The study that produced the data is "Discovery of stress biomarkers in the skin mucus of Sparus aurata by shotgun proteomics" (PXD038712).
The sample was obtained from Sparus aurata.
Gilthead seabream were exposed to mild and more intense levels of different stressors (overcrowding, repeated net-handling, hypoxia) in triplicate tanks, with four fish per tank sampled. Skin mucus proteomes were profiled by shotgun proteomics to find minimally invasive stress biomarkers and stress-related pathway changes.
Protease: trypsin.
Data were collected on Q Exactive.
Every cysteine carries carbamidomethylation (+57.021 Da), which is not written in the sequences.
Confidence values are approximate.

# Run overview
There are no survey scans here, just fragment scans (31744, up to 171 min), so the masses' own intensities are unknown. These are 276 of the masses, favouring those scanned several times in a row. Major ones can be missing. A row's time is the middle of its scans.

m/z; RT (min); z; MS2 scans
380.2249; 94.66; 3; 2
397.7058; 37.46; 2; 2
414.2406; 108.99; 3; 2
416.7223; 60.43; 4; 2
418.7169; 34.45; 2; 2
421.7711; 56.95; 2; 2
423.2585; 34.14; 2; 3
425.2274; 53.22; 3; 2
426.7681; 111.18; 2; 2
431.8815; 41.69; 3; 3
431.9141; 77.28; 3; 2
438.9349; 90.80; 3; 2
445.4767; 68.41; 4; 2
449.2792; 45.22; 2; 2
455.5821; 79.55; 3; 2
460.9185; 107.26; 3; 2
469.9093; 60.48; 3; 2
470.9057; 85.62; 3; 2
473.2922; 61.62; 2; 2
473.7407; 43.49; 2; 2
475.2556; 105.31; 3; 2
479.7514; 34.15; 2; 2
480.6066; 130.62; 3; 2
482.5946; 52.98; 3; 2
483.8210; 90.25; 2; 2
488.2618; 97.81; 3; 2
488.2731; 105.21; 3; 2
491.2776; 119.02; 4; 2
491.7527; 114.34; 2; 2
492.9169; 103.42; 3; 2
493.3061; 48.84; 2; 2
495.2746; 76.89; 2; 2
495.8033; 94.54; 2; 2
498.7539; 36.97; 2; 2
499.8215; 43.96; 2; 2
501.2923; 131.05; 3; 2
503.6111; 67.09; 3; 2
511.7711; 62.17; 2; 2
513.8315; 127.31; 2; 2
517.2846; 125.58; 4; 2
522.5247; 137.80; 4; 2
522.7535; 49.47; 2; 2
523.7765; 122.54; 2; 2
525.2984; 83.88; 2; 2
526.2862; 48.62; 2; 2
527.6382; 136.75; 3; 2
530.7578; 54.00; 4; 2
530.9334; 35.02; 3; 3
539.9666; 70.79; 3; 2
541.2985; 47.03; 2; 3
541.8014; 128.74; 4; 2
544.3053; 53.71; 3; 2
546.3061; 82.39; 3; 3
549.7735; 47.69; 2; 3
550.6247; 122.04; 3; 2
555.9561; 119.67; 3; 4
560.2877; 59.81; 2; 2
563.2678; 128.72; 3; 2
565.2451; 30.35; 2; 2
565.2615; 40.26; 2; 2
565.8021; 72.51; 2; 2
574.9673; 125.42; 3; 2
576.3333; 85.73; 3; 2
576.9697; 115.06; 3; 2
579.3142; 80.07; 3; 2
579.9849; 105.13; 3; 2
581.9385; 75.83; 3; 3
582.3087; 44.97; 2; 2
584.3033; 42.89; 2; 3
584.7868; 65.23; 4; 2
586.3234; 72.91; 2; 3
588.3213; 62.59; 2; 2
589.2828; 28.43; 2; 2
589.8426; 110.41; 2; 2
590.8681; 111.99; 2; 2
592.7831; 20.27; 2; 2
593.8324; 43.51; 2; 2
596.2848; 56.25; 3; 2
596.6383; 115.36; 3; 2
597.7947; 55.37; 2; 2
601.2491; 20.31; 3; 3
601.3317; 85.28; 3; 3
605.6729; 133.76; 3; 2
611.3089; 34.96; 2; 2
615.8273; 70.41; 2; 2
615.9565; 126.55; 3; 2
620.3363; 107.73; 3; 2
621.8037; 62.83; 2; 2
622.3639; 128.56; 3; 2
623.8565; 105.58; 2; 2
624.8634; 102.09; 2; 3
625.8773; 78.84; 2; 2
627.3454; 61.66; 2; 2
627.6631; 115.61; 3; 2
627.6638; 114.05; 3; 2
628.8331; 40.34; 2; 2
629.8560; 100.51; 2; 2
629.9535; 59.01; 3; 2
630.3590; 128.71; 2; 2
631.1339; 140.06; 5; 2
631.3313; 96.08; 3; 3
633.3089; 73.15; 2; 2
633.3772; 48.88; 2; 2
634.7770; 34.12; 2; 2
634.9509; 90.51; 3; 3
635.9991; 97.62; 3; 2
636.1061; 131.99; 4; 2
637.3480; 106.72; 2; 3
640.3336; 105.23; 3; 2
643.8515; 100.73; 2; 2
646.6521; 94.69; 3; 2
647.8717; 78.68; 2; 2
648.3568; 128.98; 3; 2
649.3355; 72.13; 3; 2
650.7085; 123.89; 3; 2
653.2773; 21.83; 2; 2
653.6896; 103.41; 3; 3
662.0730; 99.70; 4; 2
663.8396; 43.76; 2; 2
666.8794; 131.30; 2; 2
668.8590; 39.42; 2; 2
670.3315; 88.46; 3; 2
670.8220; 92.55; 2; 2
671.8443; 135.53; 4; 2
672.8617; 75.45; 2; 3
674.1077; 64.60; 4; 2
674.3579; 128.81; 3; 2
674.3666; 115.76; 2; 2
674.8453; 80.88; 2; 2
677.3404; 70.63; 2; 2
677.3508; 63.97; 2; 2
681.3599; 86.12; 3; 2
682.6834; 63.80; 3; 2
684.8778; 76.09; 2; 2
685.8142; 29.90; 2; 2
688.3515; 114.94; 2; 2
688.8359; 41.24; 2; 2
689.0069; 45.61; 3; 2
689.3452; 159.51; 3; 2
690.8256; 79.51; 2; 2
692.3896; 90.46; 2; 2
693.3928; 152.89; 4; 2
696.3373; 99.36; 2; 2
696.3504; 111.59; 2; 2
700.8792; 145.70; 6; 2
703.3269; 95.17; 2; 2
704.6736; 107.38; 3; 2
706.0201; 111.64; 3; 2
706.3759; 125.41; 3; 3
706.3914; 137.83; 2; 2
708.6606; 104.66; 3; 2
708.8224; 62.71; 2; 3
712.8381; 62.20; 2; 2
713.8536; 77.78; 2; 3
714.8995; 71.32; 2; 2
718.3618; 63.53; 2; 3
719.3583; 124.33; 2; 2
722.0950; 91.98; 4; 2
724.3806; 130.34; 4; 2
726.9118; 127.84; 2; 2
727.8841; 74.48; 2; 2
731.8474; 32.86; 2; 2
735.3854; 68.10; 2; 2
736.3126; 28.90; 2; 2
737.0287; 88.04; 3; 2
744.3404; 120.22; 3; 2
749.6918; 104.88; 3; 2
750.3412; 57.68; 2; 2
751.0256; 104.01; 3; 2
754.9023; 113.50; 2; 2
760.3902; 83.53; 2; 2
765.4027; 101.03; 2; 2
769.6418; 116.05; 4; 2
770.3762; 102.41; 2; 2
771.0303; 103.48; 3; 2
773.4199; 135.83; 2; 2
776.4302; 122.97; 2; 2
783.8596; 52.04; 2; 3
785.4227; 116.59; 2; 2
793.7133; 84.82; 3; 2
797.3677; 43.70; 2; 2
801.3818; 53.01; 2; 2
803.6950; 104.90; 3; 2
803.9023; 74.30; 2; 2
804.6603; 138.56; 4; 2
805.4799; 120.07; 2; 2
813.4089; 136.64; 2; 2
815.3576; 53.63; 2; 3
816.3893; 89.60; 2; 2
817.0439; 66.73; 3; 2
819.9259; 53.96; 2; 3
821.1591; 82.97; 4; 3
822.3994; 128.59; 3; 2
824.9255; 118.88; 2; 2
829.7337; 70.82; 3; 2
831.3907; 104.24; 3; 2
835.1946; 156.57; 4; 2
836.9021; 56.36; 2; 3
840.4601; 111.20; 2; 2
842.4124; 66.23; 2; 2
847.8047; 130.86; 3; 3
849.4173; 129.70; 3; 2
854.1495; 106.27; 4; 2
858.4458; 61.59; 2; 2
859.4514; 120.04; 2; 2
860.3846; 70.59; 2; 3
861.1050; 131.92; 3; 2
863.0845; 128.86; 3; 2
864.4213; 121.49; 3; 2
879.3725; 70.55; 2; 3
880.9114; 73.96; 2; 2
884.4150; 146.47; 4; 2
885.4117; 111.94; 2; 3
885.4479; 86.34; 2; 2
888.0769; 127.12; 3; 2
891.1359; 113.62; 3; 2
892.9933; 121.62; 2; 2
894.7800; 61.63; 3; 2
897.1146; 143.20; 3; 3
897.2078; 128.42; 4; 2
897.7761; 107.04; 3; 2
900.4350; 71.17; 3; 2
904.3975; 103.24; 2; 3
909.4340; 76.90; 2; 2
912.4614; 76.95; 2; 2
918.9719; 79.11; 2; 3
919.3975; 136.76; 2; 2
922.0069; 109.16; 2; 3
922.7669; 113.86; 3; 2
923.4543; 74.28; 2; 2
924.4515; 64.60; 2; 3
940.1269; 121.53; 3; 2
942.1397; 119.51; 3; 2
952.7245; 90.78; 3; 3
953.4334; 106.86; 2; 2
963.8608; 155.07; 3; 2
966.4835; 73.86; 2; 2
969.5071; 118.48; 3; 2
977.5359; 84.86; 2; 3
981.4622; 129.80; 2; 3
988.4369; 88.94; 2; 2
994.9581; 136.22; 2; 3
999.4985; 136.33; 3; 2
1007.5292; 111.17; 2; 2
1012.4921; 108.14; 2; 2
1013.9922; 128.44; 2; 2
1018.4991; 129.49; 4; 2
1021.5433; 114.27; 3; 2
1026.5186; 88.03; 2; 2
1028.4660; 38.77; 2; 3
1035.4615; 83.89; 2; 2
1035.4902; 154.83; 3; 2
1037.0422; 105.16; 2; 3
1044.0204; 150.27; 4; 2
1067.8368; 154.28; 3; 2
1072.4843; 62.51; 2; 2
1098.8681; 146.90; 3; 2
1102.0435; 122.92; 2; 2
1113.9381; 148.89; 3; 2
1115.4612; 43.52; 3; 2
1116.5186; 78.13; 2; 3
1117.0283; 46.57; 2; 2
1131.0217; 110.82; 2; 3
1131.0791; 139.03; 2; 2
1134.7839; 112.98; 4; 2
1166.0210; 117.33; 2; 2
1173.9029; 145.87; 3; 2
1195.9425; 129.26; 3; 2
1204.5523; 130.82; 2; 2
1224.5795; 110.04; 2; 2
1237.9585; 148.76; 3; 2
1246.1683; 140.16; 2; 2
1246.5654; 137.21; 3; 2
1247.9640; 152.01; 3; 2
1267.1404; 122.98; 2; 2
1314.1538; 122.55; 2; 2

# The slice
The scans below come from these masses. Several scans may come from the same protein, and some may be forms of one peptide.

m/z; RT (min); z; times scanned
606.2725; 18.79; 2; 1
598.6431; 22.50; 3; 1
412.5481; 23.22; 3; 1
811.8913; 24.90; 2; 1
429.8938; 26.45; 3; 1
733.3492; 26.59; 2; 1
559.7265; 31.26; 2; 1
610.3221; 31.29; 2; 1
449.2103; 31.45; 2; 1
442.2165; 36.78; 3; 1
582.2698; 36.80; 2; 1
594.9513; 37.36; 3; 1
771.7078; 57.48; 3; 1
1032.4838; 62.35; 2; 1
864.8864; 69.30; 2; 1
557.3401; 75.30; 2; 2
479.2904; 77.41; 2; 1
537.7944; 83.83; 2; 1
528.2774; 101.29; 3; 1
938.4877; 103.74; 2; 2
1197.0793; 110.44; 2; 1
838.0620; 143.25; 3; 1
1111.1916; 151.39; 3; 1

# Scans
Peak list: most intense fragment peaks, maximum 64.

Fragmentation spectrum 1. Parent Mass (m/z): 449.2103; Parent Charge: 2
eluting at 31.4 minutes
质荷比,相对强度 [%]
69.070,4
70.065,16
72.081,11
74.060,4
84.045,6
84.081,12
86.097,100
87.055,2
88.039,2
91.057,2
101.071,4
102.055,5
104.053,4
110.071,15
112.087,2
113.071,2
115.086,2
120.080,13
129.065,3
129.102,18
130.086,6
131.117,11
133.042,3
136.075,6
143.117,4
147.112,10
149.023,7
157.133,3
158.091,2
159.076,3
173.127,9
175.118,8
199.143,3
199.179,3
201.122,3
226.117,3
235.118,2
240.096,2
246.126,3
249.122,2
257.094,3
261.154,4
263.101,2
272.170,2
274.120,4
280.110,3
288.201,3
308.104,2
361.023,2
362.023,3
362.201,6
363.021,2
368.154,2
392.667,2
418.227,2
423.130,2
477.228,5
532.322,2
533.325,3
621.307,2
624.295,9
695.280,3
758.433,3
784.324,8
Marked peaks:
mz,ion
147.112,y1 +K
261.154,y2 +N
362.201,y3 +T
477.228,y4 +D
624.295,y5 +F
784.324,y6 +C
392.667,y6(2+)
274.120,b2 +IC
129.102,y1-18
130.086,y1-17
246.126,a2
263.101,internal FD
280.110,internal CF-28
308.104,internal CF
423.130,internal CFD
74.060,T immonium
84.081,K-17 immonium
86.097,L/I immonium
87.055,N immonium
88.039,D immonium
120.080,F immonium
133.042,C(cam) immonium
Best candidate: ICFDTNK
Reliability: confident, 99%
Competing matches: n/a
Source protein: glutamine--fructose-6-phosphate transaminase (isomerizing) (GFPT2, A0A671WFI5)

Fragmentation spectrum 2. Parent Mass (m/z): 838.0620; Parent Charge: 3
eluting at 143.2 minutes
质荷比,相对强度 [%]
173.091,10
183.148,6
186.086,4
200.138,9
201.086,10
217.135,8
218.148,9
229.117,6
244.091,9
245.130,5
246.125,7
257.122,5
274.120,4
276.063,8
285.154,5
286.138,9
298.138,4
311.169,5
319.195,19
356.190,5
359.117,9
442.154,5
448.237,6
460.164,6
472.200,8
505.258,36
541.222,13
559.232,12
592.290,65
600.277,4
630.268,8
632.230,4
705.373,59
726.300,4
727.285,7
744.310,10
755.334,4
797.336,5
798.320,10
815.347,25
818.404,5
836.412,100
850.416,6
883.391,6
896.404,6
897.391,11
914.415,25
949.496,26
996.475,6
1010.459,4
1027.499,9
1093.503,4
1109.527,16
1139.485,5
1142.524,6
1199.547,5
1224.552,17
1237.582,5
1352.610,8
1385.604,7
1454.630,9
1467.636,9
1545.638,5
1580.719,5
Marked peaks: none made
Best candidate: no reliable match

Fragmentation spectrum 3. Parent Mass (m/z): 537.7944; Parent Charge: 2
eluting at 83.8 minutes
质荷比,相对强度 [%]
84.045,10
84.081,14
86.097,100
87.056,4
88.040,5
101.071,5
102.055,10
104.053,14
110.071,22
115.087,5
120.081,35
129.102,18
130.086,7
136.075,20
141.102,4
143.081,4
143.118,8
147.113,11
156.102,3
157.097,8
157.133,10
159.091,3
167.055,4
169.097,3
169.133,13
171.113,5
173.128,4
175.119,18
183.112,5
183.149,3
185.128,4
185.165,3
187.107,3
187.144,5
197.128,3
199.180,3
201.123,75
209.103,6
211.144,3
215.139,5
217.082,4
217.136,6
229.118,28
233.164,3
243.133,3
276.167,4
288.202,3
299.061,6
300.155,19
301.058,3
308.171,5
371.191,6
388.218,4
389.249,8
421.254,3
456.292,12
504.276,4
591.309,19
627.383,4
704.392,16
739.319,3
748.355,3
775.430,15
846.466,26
Marked peaks:
mz,ion
175.119,y1 +R
288.202,y2 +I
389.249,y3 +T
504.276,y4 +D
591.309,y5 +S
704.392,y6 +L
775.430,y7 +A
388.218,y7(2+)
846.466,y8 +A
229.118,b2 +DI
300.155,b3 +A
371.191,b4 +A
88.040,a1
201.123,a2
115.087,internal AA-28
143.081,internal AA
157.133,internal IA-28
185.128,internal IA
187.144,internal TI-28
197.128,internal TI-18
215.139,internal TI
217.082,internal DT
86.097,L/I immonium
Best candidate: DIAALSDTIR
Reliability: confident, 99%
Competing matches: n/a
Source protein: Uncharacterized protein (A0A671UJW9)

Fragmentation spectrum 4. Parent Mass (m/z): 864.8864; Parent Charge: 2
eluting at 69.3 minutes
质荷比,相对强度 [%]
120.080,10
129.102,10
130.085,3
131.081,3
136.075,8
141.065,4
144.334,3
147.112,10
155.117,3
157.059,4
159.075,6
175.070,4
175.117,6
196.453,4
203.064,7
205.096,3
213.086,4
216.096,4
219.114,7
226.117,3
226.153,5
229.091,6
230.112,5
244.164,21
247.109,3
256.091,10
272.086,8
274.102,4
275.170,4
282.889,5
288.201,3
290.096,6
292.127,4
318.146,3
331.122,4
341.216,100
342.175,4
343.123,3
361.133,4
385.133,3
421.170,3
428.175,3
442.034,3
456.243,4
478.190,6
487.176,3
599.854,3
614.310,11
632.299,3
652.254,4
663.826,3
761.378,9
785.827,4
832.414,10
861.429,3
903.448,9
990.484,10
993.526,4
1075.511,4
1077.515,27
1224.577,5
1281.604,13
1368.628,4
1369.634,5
Marked peaks:
mz,ion
147.112,y1 +K
244.164,y2 +P
341.216,y3 +P
456.243,y4 +D
614.310,y6 +GT
761.378,y7 +F
832.414,y8 +A
903.448,y9 +A
990.484,y10 +S
1077.515,y11 +S
1224.577,y12 +F
1281.604,y13 +G
1368.628,y14 +S
159.075,b2 +AS
274.102,b3 +D
361.133,b4 +S
652.254,b7 +SGF
129.102,y1-18
130.085,y1-17
226.153,y2-18
632.299,y13-18(2+)
141.065,b2-18
256.091,b3-18
343.123,b4-18
487.176,b6-18
131.081,a2
157.059,internal SS-18
175.070,internal SS
203.064,internal SD
205.096,internal GF
213.086,internal DP
219.114,internal AF
230.112,internal SAA
272.086,internal SDS-18
290.096,internal SDS
292.127,internal SGF
421.170,internal FGTD
120.080,F immonium
1369.634,y14+i
Best candidate: ASDSSGFSSAAFGTDPPK
Reliability: confident, 99%
Competing matches: n/a
Source protein: WAPL cohesin release factor (WAPL, A0A671Y506)

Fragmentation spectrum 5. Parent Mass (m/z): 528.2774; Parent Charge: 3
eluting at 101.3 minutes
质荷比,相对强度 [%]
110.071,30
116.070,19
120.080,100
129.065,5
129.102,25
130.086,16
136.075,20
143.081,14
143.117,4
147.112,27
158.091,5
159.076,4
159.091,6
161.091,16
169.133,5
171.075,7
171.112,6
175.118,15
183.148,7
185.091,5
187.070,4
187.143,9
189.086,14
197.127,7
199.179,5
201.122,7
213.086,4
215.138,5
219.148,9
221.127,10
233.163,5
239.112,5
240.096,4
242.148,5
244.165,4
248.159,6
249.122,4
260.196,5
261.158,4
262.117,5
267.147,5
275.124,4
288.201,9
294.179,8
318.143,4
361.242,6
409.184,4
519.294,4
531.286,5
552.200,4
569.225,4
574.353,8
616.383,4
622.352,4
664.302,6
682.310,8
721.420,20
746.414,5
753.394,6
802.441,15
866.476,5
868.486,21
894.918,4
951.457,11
Marked peaks:
mz,ion
147.112,y1 +K
260.196,y2 +I
187.143,y3(2+) +L
616.383,y5 +GW
802.441,y7 +GE
569.225,b5
682.310,b6 +L
129.102,y1-18
130.086,y1-17
213.086,b2-17
552.200,b5-17
664.302,b6-18
110.071,H immonium
159.091,W immonium
Best candidate: QTHDSLVGEGWLIK
Reliability: confident, 99%
Competing matches: n/a
Source protein: peptidylprolyl isomerase (FKBP10, A0A671Y0F3)

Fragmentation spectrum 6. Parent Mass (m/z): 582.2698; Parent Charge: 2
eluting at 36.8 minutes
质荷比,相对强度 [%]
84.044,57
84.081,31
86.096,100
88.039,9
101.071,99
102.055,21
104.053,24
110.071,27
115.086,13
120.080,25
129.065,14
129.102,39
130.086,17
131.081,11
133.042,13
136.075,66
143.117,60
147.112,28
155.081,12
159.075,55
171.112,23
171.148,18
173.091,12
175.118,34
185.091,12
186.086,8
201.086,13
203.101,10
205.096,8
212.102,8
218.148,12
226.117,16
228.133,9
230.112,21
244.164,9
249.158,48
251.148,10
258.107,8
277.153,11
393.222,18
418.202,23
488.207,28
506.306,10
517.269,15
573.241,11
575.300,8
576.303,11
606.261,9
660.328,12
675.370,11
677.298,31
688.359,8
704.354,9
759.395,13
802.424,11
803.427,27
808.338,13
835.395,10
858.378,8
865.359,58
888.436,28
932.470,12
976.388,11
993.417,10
Marked peaks:
mz,ion
175.118,y1 +R
418.202,y3 +NE
517.269,y4 +V
677.298,y5 +C
808.338,y6 +M
865.359,y7 +G
993.417,y8 +Q
171.112,b2 +GL
976.388,y8-17
488.207,y8-18(2+)
143.117,a2
84.044,E-18 immonium
86.096,L/I immonium
101.071,Q immonium
102.055,E immonium
104.053,M immonium
133.042,C(cam) immonium
Best candidate: GLQGMCVNER
Reliability: confident, 99%
Competing matches: n/a
Source protein: peptidylprolyl isomerase (FKBP10, A0A671Y0F3)

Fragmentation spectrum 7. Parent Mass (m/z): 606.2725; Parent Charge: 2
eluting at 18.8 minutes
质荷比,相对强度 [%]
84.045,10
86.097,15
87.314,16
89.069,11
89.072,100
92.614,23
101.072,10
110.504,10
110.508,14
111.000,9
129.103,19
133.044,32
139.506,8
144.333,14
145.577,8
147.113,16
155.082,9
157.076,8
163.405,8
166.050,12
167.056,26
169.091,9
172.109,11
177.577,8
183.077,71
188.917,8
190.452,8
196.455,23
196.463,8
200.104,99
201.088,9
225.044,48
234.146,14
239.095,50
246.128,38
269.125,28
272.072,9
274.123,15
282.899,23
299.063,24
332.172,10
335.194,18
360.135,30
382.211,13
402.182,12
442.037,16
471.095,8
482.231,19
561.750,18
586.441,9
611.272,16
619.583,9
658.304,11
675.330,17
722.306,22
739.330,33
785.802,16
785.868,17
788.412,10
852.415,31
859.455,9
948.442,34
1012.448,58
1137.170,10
Marked peaks:
mz,ion
147.113,y1 +K
234.146,y2 +S
335.194,y3 +T
482.231,y4 +M(+15.99)
611.272,y5 +E
739.330,y6 +Q
852.415,y7 +I
1012.448,y8 +C
200.104,b2 +AQ
360.135,b3 +C
129.103,y1-18
675.330,y6-64
722.306,y6-17
788.412,y7-64
948.442,y8-64
561.750,y9-18(2+)
183.077,b2-17
172.109,a2
402.182,internal QCI
84.045,E-18 immonium
86.097,L/I immonium
101.072,Q immonium
133.044,C(cam) immonium
Best candidate: AQCIQEM(+15.99)TSK
Reliability: confident, 99%
Competing matches: n/a
Source protein: Septin (SEPTIN5, A0A671TJT1)

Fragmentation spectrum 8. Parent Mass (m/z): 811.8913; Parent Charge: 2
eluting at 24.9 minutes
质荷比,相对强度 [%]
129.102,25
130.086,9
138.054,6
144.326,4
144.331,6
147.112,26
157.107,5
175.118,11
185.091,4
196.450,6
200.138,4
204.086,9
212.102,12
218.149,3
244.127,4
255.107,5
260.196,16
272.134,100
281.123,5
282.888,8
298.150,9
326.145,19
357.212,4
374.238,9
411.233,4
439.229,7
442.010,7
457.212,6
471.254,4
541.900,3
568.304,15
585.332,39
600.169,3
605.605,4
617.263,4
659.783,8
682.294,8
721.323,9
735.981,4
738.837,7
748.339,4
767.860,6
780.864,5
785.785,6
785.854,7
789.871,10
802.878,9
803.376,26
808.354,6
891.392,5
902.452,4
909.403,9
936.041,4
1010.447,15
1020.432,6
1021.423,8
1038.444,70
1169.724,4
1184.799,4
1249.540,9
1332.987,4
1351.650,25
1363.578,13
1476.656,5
Marked peaks:
mz,ion
147.112,y1 +K
260.196,y2 +L
374.238,y3 +N
585.332,y5 +PN
902.452,y8 +STE
1351.650,y12
272.134,b2 +RN(+0.98)
457.212,b4 +GQ
721.323,b6 +TY
808.354,b7 +S
909.403,b8 +T
1038.444,b9 +E
1249.540,b11 +PN
1363.578,b12 +N
682.294,b12(2+)
1476.656,b13 +L
738.837,b13(2+)
129.102,y1-18
130.086,y1-17
357.212,y3-17
471.254,y4-17
568.304,y5-17
255.107,b2-17
891.392,b8-18
1020.432,b9-18
1021.423,b9-17
1010.447,a9
802.878,prec-18(2+)
803.376,prec-17(2+)
212.102,internal PN
326.145,internal PNN
439.229,internal PNNL
Best candidate: RN(+0.98)GQTYSTEPNNLK
Reliability: confident, 99%
Competing matches: n/a
Source protein: Large ribosomal subunit protein eL28 (RPL28, A0A671XNM6)

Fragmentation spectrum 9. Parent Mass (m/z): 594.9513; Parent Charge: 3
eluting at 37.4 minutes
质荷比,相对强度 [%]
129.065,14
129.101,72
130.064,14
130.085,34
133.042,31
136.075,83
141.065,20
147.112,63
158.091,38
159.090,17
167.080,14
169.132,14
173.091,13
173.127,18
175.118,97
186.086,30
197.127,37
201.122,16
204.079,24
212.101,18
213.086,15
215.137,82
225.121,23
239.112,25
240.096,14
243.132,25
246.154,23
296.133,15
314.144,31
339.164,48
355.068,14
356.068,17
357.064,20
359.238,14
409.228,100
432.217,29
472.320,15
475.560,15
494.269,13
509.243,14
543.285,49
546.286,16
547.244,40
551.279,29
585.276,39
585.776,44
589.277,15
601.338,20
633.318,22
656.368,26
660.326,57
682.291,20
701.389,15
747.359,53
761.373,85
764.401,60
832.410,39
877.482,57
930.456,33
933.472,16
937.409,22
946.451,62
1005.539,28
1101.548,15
Marked peaks:
mz,ion
175.118,y1 +R
409.228,y3 +PH
546.286,y4 +H
633.318,y5 +S
747.359,y6 +N
1101.548,y10
551.279,y10(2+)
475.560,y13(3+) +HGE
509.243,y14(3+) +T
682.291,b6
937.409,b9 +PSA
158.091,y1-17
589.277,prec-17(3+)
296.133,internal THG
159.090,W immonium
Best candidate: WATHGEPSAVNSHPHR
Reliability: probable, 90%
Competing matches: n/a
Source protein: glutamine--fructose-6-phosphate transaminase (isomerizing) (GFPT2, A0A671WFI5)

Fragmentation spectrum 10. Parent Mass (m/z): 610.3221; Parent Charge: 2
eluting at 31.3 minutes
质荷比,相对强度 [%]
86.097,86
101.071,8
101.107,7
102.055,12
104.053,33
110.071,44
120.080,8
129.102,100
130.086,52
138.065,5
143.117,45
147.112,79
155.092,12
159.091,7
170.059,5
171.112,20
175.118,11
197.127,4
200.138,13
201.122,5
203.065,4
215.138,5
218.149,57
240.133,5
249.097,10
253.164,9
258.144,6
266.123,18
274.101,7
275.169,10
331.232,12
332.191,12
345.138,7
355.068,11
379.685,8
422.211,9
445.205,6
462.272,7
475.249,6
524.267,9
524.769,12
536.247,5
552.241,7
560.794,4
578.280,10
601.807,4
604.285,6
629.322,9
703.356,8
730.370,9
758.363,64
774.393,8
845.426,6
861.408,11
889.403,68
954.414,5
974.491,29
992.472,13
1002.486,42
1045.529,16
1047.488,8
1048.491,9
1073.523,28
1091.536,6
Marked peaks:
mz,ion
147.112,y1 +K
218.149,y2 +A
331.232,y3 +L
462.272,y4 +M
629.322,b5
758.363,b6 +E
379.685,b6(2+)
889.403,b7 +M
445.205,b7(2+)
1002.486,b8 +L
1073.523,b9 +A
129.102,y1-18
130.086,y1-17
200.138,y2-18
201.122,y2-17
253.164,b2-17
730.370,a6
861.408,a7
974.491,a8
1045.529,a9
601.807,prec-17(2+)
86.097,L/I immonium
101.107,K immonium
102.055,E immonium
104.053,M immonium
Best candidate: LRETEEMLAK
Reliability: confident, 99%
Competing matches: n/a
Source protein: Charged multivesicular body protein 4c-like (chmp4ba, A0A671UQ97)

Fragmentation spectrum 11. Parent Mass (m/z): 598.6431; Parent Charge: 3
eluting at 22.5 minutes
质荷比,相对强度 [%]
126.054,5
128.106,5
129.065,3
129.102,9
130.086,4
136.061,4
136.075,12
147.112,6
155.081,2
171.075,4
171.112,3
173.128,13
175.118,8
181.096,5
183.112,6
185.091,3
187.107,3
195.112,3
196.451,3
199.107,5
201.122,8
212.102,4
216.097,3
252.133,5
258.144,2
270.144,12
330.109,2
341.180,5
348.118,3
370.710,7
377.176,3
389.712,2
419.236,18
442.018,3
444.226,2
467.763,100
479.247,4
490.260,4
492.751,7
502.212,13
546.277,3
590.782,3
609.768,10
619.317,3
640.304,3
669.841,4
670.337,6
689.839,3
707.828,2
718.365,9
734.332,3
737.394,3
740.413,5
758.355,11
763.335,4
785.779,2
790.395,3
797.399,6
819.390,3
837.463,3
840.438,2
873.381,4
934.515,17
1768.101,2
Marked peaks:
mz,ion
175.118,y1 +R
740.413,y7
370.710,y7(2+)
837.463,y8 +P
419.236,y8(2+)
934.515,y9 +P
467.763,y9(2+)
619.317,y12(2+) +TSD
669.841,y13(2+) +T
718.365,y14(2+) +P
797.399,y16(2+) +SA
201.122,b2 +VT
183.112,b2-18
270.144,b3-18
341.180,b4-18
173.128,a2
155.081,internal PG
171.112,internal PT-28
181.096,internal PT-18
195.112,internal PP
199.107,internal PT
216.097,internal GTG
252.133,internal PPG
502.212,internal PTTSD
670.337,y13(2+)+i
Best candidate: VTSAPTTSDPPPGTGRPR
Reliability: probable, 90%
Competing matches: n/a
Source protein: Retinoblastoma-like protein 1 (RBL1, A0A671WH22)

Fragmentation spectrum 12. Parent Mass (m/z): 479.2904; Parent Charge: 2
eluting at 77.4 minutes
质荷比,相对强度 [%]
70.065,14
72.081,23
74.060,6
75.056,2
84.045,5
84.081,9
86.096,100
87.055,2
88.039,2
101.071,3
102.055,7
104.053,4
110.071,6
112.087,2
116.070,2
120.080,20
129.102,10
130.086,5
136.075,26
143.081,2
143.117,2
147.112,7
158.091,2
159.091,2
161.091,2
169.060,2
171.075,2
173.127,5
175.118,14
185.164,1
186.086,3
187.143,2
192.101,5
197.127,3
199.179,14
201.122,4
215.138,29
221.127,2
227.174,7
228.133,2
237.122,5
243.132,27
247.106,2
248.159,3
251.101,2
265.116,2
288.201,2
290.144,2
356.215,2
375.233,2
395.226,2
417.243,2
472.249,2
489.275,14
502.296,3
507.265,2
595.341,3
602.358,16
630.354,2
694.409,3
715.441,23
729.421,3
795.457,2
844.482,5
Marked peaks:
mz,ion
175.118,y1 +R
288.201,y2 +L
375.233,y3 +S
489.275,y4 +N
602.358,y5 +I
715.441,y6 +I
844.482,y7 +E
243.132,b2 +LE
356.215,b3 +I
158.091,y1-17
472.249,y4-17
215.138,a2
173.127,internal SL-28
199.179,internal II-28
201.122,internal SL
227.174,internal II
228.133,internal IN
84.045,E-18 immonium
86.096,L/I immonium
87.055,N immonium
102.055,E immonium
112.087,R-17 immonium
Best candidate: LEIINSLR
Reliability: confident, 99%
Competing matches: n/a
Source protein: glutamine--fructose-6-phosphate transaminase (isomerizing) (GFPT2, A0A671WFI5)

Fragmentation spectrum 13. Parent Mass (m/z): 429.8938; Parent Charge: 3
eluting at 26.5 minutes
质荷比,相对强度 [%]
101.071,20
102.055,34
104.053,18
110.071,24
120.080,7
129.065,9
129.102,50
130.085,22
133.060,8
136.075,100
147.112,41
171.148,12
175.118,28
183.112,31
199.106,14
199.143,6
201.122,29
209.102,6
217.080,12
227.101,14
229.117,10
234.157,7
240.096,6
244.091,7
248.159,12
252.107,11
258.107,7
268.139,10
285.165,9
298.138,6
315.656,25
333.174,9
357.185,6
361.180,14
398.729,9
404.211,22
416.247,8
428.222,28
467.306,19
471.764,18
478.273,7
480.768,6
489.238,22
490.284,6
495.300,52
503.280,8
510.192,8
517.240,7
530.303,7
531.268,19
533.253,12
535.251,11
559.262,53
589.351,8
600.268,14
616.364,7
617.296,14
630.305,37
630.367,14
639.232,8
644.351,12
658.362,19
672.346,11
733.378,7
Marked peaks:
mz,ion
147.112,y1 +K
333.174,y3 +GE
404.211,y4 +A
533.253,y5 +E
630.305,y6 +P
315.656,y6(2+)
285.165,b2 +QR
495.300,b4 +PL
658.362,b5 +Y
129.102,y1-18
130.085,y1-17
268.139,b2-17
478.273,b4-17
101.071,a1
467.306,a4
630.367,a5
240.096,internal EAG-18
258.107,internal EAG
298.138,internal PEA
530.303,internal RPLY
102.055,E immonium
136.075,Y immonium
Best candidate: QRPLYPEAGEK
Reliability: confident, 99%
Competing matches: n/a
Source protein: a variant or close relative of Cell division control protein 42 homolog (LOC115578553, A0A671TFR7)
Likely interfering peptide: RAEAMLQQADR, charge 3, m/z 430.22; its peaks: y1 175.118, b3 357.185, y3 361.180, b4 428.222, y4 489.238, b5 559.262, y5 617.296, b6 672.346

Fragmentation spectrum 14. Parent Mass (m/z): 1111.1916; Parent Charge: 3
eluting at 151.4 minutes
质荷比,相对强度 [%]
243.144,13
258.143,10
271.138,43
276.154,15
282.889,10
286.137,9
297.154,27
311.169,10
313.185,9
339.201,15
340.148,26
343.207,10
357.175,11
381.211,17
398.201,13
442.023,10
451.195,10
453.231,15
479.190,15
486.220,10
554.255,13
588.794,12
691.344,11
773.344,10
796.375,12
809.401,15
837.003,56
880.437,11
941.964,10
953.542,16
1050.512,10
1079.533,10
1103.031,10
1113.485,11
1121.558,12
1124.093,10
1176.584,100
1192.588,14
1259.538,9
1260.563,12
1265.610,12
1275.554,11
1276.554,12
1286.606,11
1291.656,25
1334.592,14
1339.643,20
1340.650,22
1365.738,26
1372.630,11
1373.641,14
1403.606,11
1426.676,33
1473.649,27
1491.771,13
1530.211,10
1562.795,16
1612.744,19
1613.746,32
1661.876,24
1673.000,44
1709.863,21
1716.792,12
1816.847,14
Marked peaks:
mz,ion
381.211,y3 +SFK
809.401,y7
880.437,y8 +A
1079.533,y10 +AQ
1176.584,y11 +P
588.794,y11(2+)
1339.643,y12 +Y
1426.676,y13 +S
1612.744,y14 +W
286.137,b3 +GVE
486.220,b5 +EA
773.344,b8 +MGV
1259.538,b13
1372.630,b14 +L
258.143,a3
271.138,internal AQA
297.154,internal PAQ
554.255,internal PAQAAD
1340.650,y12+i
1373.641,b14+i
1613.746,y14+i
Best candidate: GVEEAMGVENSGVLYALWSYPAQAADELSFK
Reliability: probable, 90%
Competing matches: n/a
Source protein: Protein phosphatase 1, regulatory subunit 13 like (ppp1r13l, A0A671XLK4)

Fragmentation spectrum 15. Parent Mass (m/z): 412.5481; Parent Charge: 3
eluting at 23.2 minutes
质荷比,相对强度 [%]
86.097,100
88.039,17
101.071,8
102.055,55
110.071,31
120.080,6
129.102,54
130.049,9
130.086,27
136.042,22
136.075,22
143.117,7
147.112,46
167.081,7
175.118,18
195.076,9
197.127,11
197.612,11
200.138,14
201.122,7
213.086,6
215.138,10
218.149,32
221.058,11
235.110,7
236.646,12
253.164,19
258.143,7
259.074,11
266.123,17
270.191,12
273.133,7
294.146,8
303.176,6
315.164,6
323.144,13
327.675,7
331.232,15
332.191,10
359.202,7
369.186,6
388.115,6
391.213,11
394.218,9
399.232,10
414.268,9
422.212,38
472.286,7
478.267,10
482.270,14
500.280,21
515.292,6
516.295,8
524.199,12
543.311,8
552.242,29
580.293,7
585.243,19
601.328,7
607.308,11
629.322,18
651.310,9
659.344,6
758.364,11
Relative to scan 10, the neutral mass is about 15.99 Da heavier. Recurring here: that scan's b5, b6, y1, y2 and y3. Shifted by that mass: that scan's y4 to 478.267.
Marked peaks:
mz,ion
147.112,y1 +K
218.149,y2 +A
331.232,y3 +L
478.267,y4 +M(+15.99)
607.308,y5 +E
270.191,b2 +LR
399.232,b3 +E
500.280,b4 +T
629.322,b5 +E
315.164,b5(2+)
758.364,b6 +E
129.102,y1-18
130.086,y1-17
200.138,y2-18
201.122,y2-17
414.268,y4-64
543.311,y5-64
253.164,b2-17
482.270,b4-18
472.286,a4
601.328,a5
391.213,prec-64(3+)
86.097,L/I immonium
102.055,E immonium
Best candidate: LRETEEM(+15.99)LAK
Reliability: confident, 99%
Competing matches: n/a
Source protein: Charged multivesicular body protein 4c-like (chmp4ba, A0A671UQ97)

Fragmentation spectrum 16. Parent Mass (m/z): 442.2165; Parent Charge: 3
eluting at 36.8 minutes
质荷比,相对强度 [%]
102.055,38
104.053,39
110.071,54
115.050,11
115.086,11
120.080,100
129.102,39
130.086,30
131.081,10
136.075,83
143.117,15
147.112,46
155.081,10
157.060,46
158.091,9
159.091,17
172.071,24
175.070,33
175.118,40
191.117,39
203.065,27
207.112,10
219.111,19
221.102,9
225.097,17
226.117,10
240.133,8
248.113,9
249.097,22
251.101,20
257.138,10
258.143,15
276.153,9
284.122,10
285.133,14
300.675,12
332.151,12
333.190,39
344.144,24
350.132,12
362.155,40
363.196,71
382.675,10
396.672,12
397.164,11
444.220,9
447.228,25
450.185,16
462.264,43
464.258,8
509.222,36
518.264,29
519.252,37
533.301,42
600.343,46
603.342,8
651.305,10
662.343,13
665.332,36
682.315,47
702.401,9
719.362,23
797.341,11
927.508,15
Marked peaks:
mz,ion
175.118,y1 +R
363.196,y3 +ST
462.264,y4 +V
533.301,y5 +A
662.343,y6 +E
719.362,y7 +G
225.097,b2 +SH
362.155,b3 +H
509.222,b4 +F
332.151,b6(2+) +PG
396.672,b7(2+) +E
158.091,y1-17
344.144,b3-18
240.133,internal AVS-18
258.143,internal AVS
284.122,internal PGE
102.055,E immonium
110.071,H immonium
120.080,F immonium
Best candidate: SHHFPGEAVSTR
Reliability: confident, 99%
Competing matches: n/a
Source protein: glutamine--fructose-6-phosphate transaminase (isomerizing) (GFPT2, A0A671WFI5)

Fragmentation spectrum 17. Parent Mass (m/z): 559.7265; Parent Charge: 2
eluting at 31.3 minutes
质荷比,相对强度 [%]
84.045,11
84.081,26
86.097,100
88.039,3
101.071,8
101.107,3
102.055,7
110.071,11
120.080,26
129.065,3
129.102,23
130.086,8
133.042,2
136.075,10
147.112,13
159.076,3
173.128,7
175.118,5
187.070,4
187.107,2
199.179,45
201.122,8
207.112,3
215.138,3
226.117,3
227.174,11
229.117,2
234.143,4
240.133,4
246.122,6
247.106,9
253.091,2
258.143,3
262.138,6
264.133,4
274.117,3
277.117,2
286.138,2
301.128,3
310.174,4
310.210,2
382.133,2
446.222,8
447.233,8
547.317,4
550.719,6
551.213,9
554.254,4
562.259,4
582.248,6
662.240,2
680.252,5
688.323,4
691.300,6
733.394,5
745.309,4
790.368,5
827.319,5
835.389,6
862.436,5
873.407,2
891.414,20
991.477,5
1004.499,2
Marked peaks:
mz,ion
147.112,y1 +K
262.138,y2 +D
551.213,y4 +CE
680.252,y5 +E
827.319,y6 +F
129.102,y1-18
130.086,y1-17
662.240,y5-18
274.117,b2-18
101.071,a1
264.133,a2
550.719,prec-18(2+)
84.045,E-18 immonium
84.081,K-17 immonium
88.039,D immonium
101.107,K immonium
102.055,E immonium
120.080,F immonium
133.042,C(cam) immonium
136.075,Y immonium
Best candidate: QYFECEDK
Reliability: confident, 99%
Competing matches: n/a
Source protein: Tubulin folding cofactor B (TBCB, A0A671VWR8)
Likely interfering peptide: IITVEDHYK, charge 2, m/z 559.30; its peaks: b2 227.174, y2 310.174, y3 447.233, y4 562.259, y5 691.300, y6 790.368, y7 891.414, y8 1004.499

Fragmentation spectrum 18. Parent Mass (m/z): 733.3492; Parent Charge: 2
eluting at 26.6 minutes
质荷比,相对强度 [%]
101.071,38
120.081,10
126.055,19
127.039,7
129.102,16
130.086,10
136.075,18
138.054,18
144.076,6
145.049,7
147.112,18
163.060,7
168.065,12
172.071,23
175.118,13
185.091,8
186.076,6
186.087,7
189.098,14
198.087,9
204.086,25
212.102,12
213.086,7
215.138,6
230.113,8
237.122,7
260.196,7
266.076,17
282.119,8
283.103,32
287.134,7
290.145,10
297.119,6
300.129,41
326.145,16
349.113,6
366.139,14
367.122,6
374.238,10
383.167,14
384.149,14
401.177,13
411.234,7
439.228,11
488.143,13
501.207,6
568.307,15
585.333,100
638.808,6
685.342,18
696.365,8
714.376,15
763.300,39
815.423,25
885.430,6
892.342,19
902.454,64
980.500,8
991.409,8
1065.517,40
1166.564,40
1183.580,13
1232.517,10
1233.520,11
Against scan 8, this peptide measures about 157.08 Da lighter. Shared peaks include scan 8's y1, y2, y3, y5 and y8. Moved by the same mass: that scan's b4 to 300.129 (b3 here).
Marked peaks:
mz,ion
147.112,y1 +K
260.196,y2 +L
374.238,y3 +N
585.333,y5 +PN
714.376,y6 +E
815.423,y7 +T
902.454,y8 +S
1065.517,y9 +Y
1166.564,y10 +T
172.071,b2 +NG
300.129,b3 +Q
401.177,b4 +T
129.102,y1-18
130.086,y1-17
568.307,y5-17
696.365,y6-18
885.430,y8-17
638.808,y11-18(2+)
282.119,b3-18
283.103,b3-17
383.167,b4-18
384.149,b4-17
144.076,a2
186.087,internal GQ
212.102,internal PN
230.113,internal QT
287.134,internal GQT
326.145,internal PNN
439.228,internal PNNL
101.071,Q immonium
136.075,Y immonium
Best candidate: NGQTYSTEPNNLK
Reliability: confident, 99%
Competing matches: n/a
Source protein: Large ribosomal subunit protein eL28 (RPL28, A0A671XNM6)
Likely interfering peptide: ACGPSVEPTCDDR, charge 2, m/z 732.30; its peaks: y1 175.118, y2 290.145, y6 763.300, y7 892.342, y8 991.409, y11 1232.517

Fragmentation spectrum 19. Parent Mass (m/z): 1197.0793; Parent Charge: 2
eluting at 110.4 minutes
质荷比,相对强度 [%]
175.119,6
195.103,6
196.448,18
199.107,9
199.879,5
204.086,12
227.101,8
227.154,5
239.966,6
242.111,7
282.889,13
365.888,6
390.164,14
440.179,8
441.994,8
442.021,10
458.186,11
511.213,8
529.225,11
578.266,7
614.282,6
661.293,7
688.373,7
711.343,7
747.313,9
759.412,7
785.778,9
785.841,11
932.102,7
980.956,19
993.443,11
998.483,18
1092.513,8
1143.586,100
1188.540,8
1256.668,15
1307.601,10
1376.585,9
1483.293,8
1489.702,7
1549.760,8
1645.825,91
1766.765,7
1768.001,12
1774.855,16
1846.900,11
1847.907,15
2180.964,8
Marked peaks: none made
Best candidate: unidentified

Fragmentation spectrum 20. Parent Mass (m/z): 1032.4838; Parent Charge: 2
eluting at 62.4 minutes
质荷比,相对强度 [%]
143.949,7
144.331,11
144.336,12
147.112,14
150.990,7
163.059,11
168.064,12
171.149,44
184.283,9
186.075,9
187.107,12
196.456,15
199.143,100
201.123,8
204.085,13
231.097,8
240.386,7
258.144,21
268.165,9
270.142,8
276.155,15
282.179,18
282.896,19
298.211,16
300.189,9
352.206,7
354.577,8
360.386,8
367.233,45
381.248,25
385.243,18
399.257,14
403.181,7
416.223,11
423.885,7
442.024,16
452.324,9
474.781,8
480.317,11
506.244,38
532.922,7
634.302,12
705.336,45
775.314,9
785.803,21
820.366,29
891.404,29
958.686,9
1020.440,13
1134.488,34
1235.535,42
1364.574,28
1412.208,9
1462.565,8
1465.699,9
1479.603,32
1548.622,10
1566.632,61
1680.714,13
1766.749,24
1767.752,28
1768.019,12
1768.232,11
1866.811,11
Marked peaks:
mz,ion
147.112,y1 +K
276.155,y2 +E
506.244,y4 +TE
634.302,y5 +Q
705.336,y6 +A
820.366,y7 +D
891.404,y8 +A
1020.440,y9 +E
1134.488,y10 +N
1235.535,y11 +T
1364.574,y12 +E
1479.603,y13 +D
1566.632,y14 +S
1766.749,y16 +SL
199.143,b2 +VV
298.211,b3 +V
385.243,b4 +S
258.144,y2-18
1462.565,y13-17
1548.622,y14-18
775.314,y14-17(2+)
367.233,b4-18
480.317,b5-18
171.149,a2
187.107,internal VS
201.123,internal SL
231.097,internal ET
282.179,internal VSL-18
300.189,internal VSL
399.257,internal VVSL
403.181,internal SLSD
1767.752,y16+i
Best candidate: VVVSLSDETNEADAQTEEK
Reliability: confident, 99%
Competing matches: n/a
Source protein: tRNA (guanine(26)-N(2))-dimethyltransferase (TRMT1, A0A671TKZ8)

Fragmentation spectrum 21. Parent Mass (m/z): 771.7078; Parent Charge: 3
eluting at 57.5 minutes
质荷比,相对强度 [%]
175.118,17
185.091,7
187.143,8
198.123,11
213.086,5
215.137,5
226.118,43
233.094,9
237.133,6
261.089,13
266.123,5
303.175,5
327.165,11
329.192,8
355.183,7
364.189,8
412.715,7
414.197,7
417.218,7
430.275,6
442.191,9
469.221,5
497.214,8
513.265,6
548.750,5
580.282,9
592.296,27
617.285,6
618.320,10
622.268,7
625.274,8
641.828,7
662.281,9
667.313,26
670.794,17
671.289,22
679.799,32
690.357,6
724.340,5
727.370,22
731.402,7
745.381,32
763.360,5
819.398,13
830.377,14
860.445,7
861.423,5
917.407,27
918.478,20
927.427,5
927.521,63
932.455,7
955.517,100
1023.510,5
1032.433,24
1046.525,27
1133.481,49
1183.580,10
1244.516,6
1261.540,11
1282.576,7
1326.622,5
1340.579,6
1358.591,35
Marked peaks:
mz,ion
175.118,y1 +R
303.175,y2 +Q
417.218,y3 +N
580.282,y4 +Y
667.313,y5 +S
830.377,y6 +Y
917.407,y7 +S
1032.433,y8 +D
1133.481,y9 +T
1261.540,y10 +Q
1358.591,y11 +P
679.799,y11(2+)
745.381,b7
955.517,b9 +PL
1244.516,y10-17
622.268,y10-18(2+)
1340.579,y11-18
670.794,y11-18(2+)
671.289,y11-17(2+)
727.370,b7-18
364.189,b7-18(2+)
412.715,b8-18(2+)
927.521,a9
185.091,internal SP
198.123,internal PQ-28
226.118,internal PQ
327.165,internal PQT
442.191,internal PQTD
Best candidate: IRTEASSPLPQTDSYSYNQR
Reliability: confident, 99%
Competing matches: n/a
Source protein: Protein phosphatase 1, regulatory subunit 13 like (ppp1r13l, A0A671XLK4)
Likely interfering peptide: MEVHQVEMEGVVR, charge 2, m/z 771.88; its peaks: b2 261.089, y4 430.275, b4 497.214, b5 625.274, y6 690.357, b6 724.340, y7 819.398, y9 1046.525, y10 1183.580

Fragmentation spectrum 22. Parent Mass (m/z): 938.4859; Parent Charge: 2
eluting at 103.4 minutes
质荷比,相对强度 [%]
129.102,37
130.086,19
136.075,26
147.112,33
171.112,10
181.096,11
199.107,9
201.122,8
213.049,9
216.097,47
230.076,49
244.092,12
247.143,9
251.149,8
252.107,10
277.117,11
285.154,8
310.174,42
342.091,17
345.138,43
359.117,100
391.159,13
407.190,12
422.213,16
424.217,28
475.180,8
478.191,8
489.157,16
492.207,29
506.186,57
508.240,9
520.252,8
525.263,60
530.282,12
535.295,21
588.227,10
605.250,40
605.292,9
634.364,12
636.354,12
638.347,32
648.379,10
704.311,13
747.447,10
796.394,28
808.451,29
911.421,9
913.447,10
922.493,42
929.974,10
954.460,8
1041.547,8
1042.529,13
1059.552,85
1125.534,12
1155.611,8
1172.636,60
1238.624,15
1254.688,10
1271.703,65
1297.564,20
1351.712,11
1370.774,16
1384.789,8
Marked peaks:
mz,ion
147.112,y1 +K
310.174,y2 +Y
424.217,y3 +N
525.263,y4 +T
638.347,y5 +I
808.451,y7 +GI
922.493,y8 +N
1059.552,y9 +H
530.282,y9(2+)
1172.636,y10 +I
1271.703,y11 +V
636.354,y11(2+)
1370.774,y12 +V
230.076,b2 +DN
359.117,b3 +E
506.186,b4 +F
605.250,b5 +V
954.460,b8 +VIH
1125.534,b10 +NG
129.102,y1-18
130.086,y1-17
407.190,y3-17
508.240,y4-17
1041.547,y9-18
1042.529,y9-17
1155.611,y10-17
213.049,b2-17
342.091,b3-17
489.157,b4-17
588.227,b5-17
478.191,a4
171.112,internal GI
216.097,internal TN
244.092,internal NE
247.143,internal FV
251.149,internal IH
252.107,internal HN
277.117,internal EF
285.154,internal NGI
391.159,internal NEF
422.213,internal IHNG
136.075,Y immonium
Best candidate: DNEFVVIHNGIITNYK
Reliability: confident, 99%
Competing matches: n/a
Source protein: glutamine--fructose-6-phosphate transaminase (isomerizing) (GFPT2, A0A671WFI5)

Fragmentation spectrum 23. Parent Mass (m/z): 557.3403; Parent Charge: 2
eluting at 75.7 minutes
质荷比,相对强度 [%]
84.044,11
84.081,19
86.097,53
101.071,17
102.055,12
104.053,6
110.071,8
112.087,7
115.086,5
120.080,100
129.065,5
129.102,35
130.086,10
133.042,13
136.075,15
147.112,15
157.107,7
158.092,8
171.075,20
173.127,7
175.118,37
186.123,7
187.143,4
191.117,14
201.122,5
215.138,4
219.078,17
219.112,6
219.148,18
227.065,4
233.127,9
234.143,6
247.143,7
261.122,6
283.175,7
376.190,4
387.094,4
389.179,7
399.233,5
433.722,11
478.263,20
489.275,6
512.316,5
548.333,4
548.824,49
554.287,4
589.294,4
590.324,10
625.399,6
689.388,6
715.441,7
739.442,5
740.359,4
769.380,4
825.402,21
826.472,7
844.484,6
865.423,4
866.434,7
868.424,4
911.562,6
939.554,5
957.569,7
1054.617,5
Compared with scan 12, the neutral mass is about 156.10 Da heavier. The peaks in common include scan 12's y1, y4, y6 and y7. Shifted by that mass: scan 12's b2 to 399.233 (b3 here), b3 to 512.316 (b4 here).
Marked peaks:
mz,ion
175.118,y1 +R
489.275,y4 +NSL
715.441,y6 +II
844.484,y7 +E
957.569,y8 +L
399.233,b3 +RLE
512.316,b4 +I
625.399,b5 +I
739.442,b6 +N
826.472,b7 +S
939.554,b8 +L
157.107,y1-18
158.092,y1-17
911.562,a8
548.333,prec-18(2+)
548.824,prec-17(2+)
84.044,E-18 immonium
86.097,L/I immonium
102.055,E immonium
112.087,R-17 immonium
Best candidate: RLEIINSLR
Reliability: confident, 99%
Competing matches: n/a
Source protein: glutamine--fructose-6-phosphate transaminase (isomerizing) (GFPT2, A0A671WFI5)

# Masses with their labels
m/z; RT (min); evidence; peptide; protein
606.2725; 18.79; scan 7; AQCIQEM(+15.99)TSK; SEPTIN5
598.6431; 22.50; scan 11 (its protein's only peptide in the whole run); VTSAPTTSDPPPGTGRPR; RBL1 (rests on one peptide)
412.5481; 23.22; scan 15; LRETEEM(+15.99)LAK; chmp4ba
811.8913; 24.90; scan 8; RN(+0.98)GQTYSTEPNNLK; RPL28
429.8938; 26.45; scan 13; QRPLYPEAGEK; a variant or close relative of Cell division control protein 42 homolog (A0A671TFR7)
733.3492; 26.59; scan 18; NGQTYSTEPNNLK; RPL28
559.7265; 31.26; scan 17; QYFECEDK; TBCB
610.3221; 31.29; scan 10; LRETEEMLAK; chmp4ba
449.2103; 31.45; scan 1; ICFDTNK; GFPT2
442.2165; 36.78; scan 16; SHHFPGEAVSTR; GFPT2
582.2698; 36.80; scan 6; GLQGMCVNER; FKBP10
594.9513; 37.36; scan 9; WATHGEPSAVNSHPHR; GFPT2
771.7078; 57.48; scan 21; IRTEASSPLPQTDSYSYNQR; ppp1r13l
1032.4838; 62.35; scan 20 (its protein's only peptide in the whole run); VVVSLSDETNEADAQTEEK; TRMT1 (rests on one peptide)
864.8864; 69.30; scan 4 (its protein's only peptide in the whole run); ASDSSGFSSAAFGTDPPK; WAPL (rests on one peptide)
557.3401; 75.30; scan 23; RLEIINSLR; GFPT2
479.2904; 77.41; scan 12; LEIINSLR; GFPT2
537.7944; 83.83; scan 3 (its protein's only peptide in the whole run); DIAALSDTIR; Uncharacterized protein (A0A671UJW9) (rests on one peptide)
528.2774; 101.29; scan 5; QTHDSLVGEGWLIK; FKBP10
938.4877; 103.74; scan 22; DNEFVVIHNGIITNYK; GFPT2
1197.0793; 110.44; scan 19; no label; -
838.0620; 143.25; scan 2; no label; -
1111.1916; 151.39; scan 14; GVEEAMGVENSGVLYALWSYPAQAADELSFK; ppp1r13l

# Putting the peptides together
- Scans 1, 9, 12, 16, 22 and 23: 6 peptides of glutamine--fructose-6-phosphate transaminase (isomerizing) (GFPT2, A0A671WFI5). These scans cover residues 96-111, 115-130, 191-202, 348-354 and 507-515 of its 685 residues.
- Scans 5 and 6: 2 peptides of peptidylprolyl isomerase (FKBP10, A0A671Y0F3). These scans cover residues 97-106 and 191-204 of its 575 residues.
- Scans 8 and 18: 2 peptides of Large ribosomal subunit protein eL28 (RPL28, A0A671XNM6). These scans cover residues 20-33 of its 137 residues.
- Scans 14 and 21: 2 peptides of Protein phosphatase 1, regulatory subunit 13 like (ppp1r13l, A0A671XLK4). These scans cover residues 125-144 and 721-751 of its 796 residues.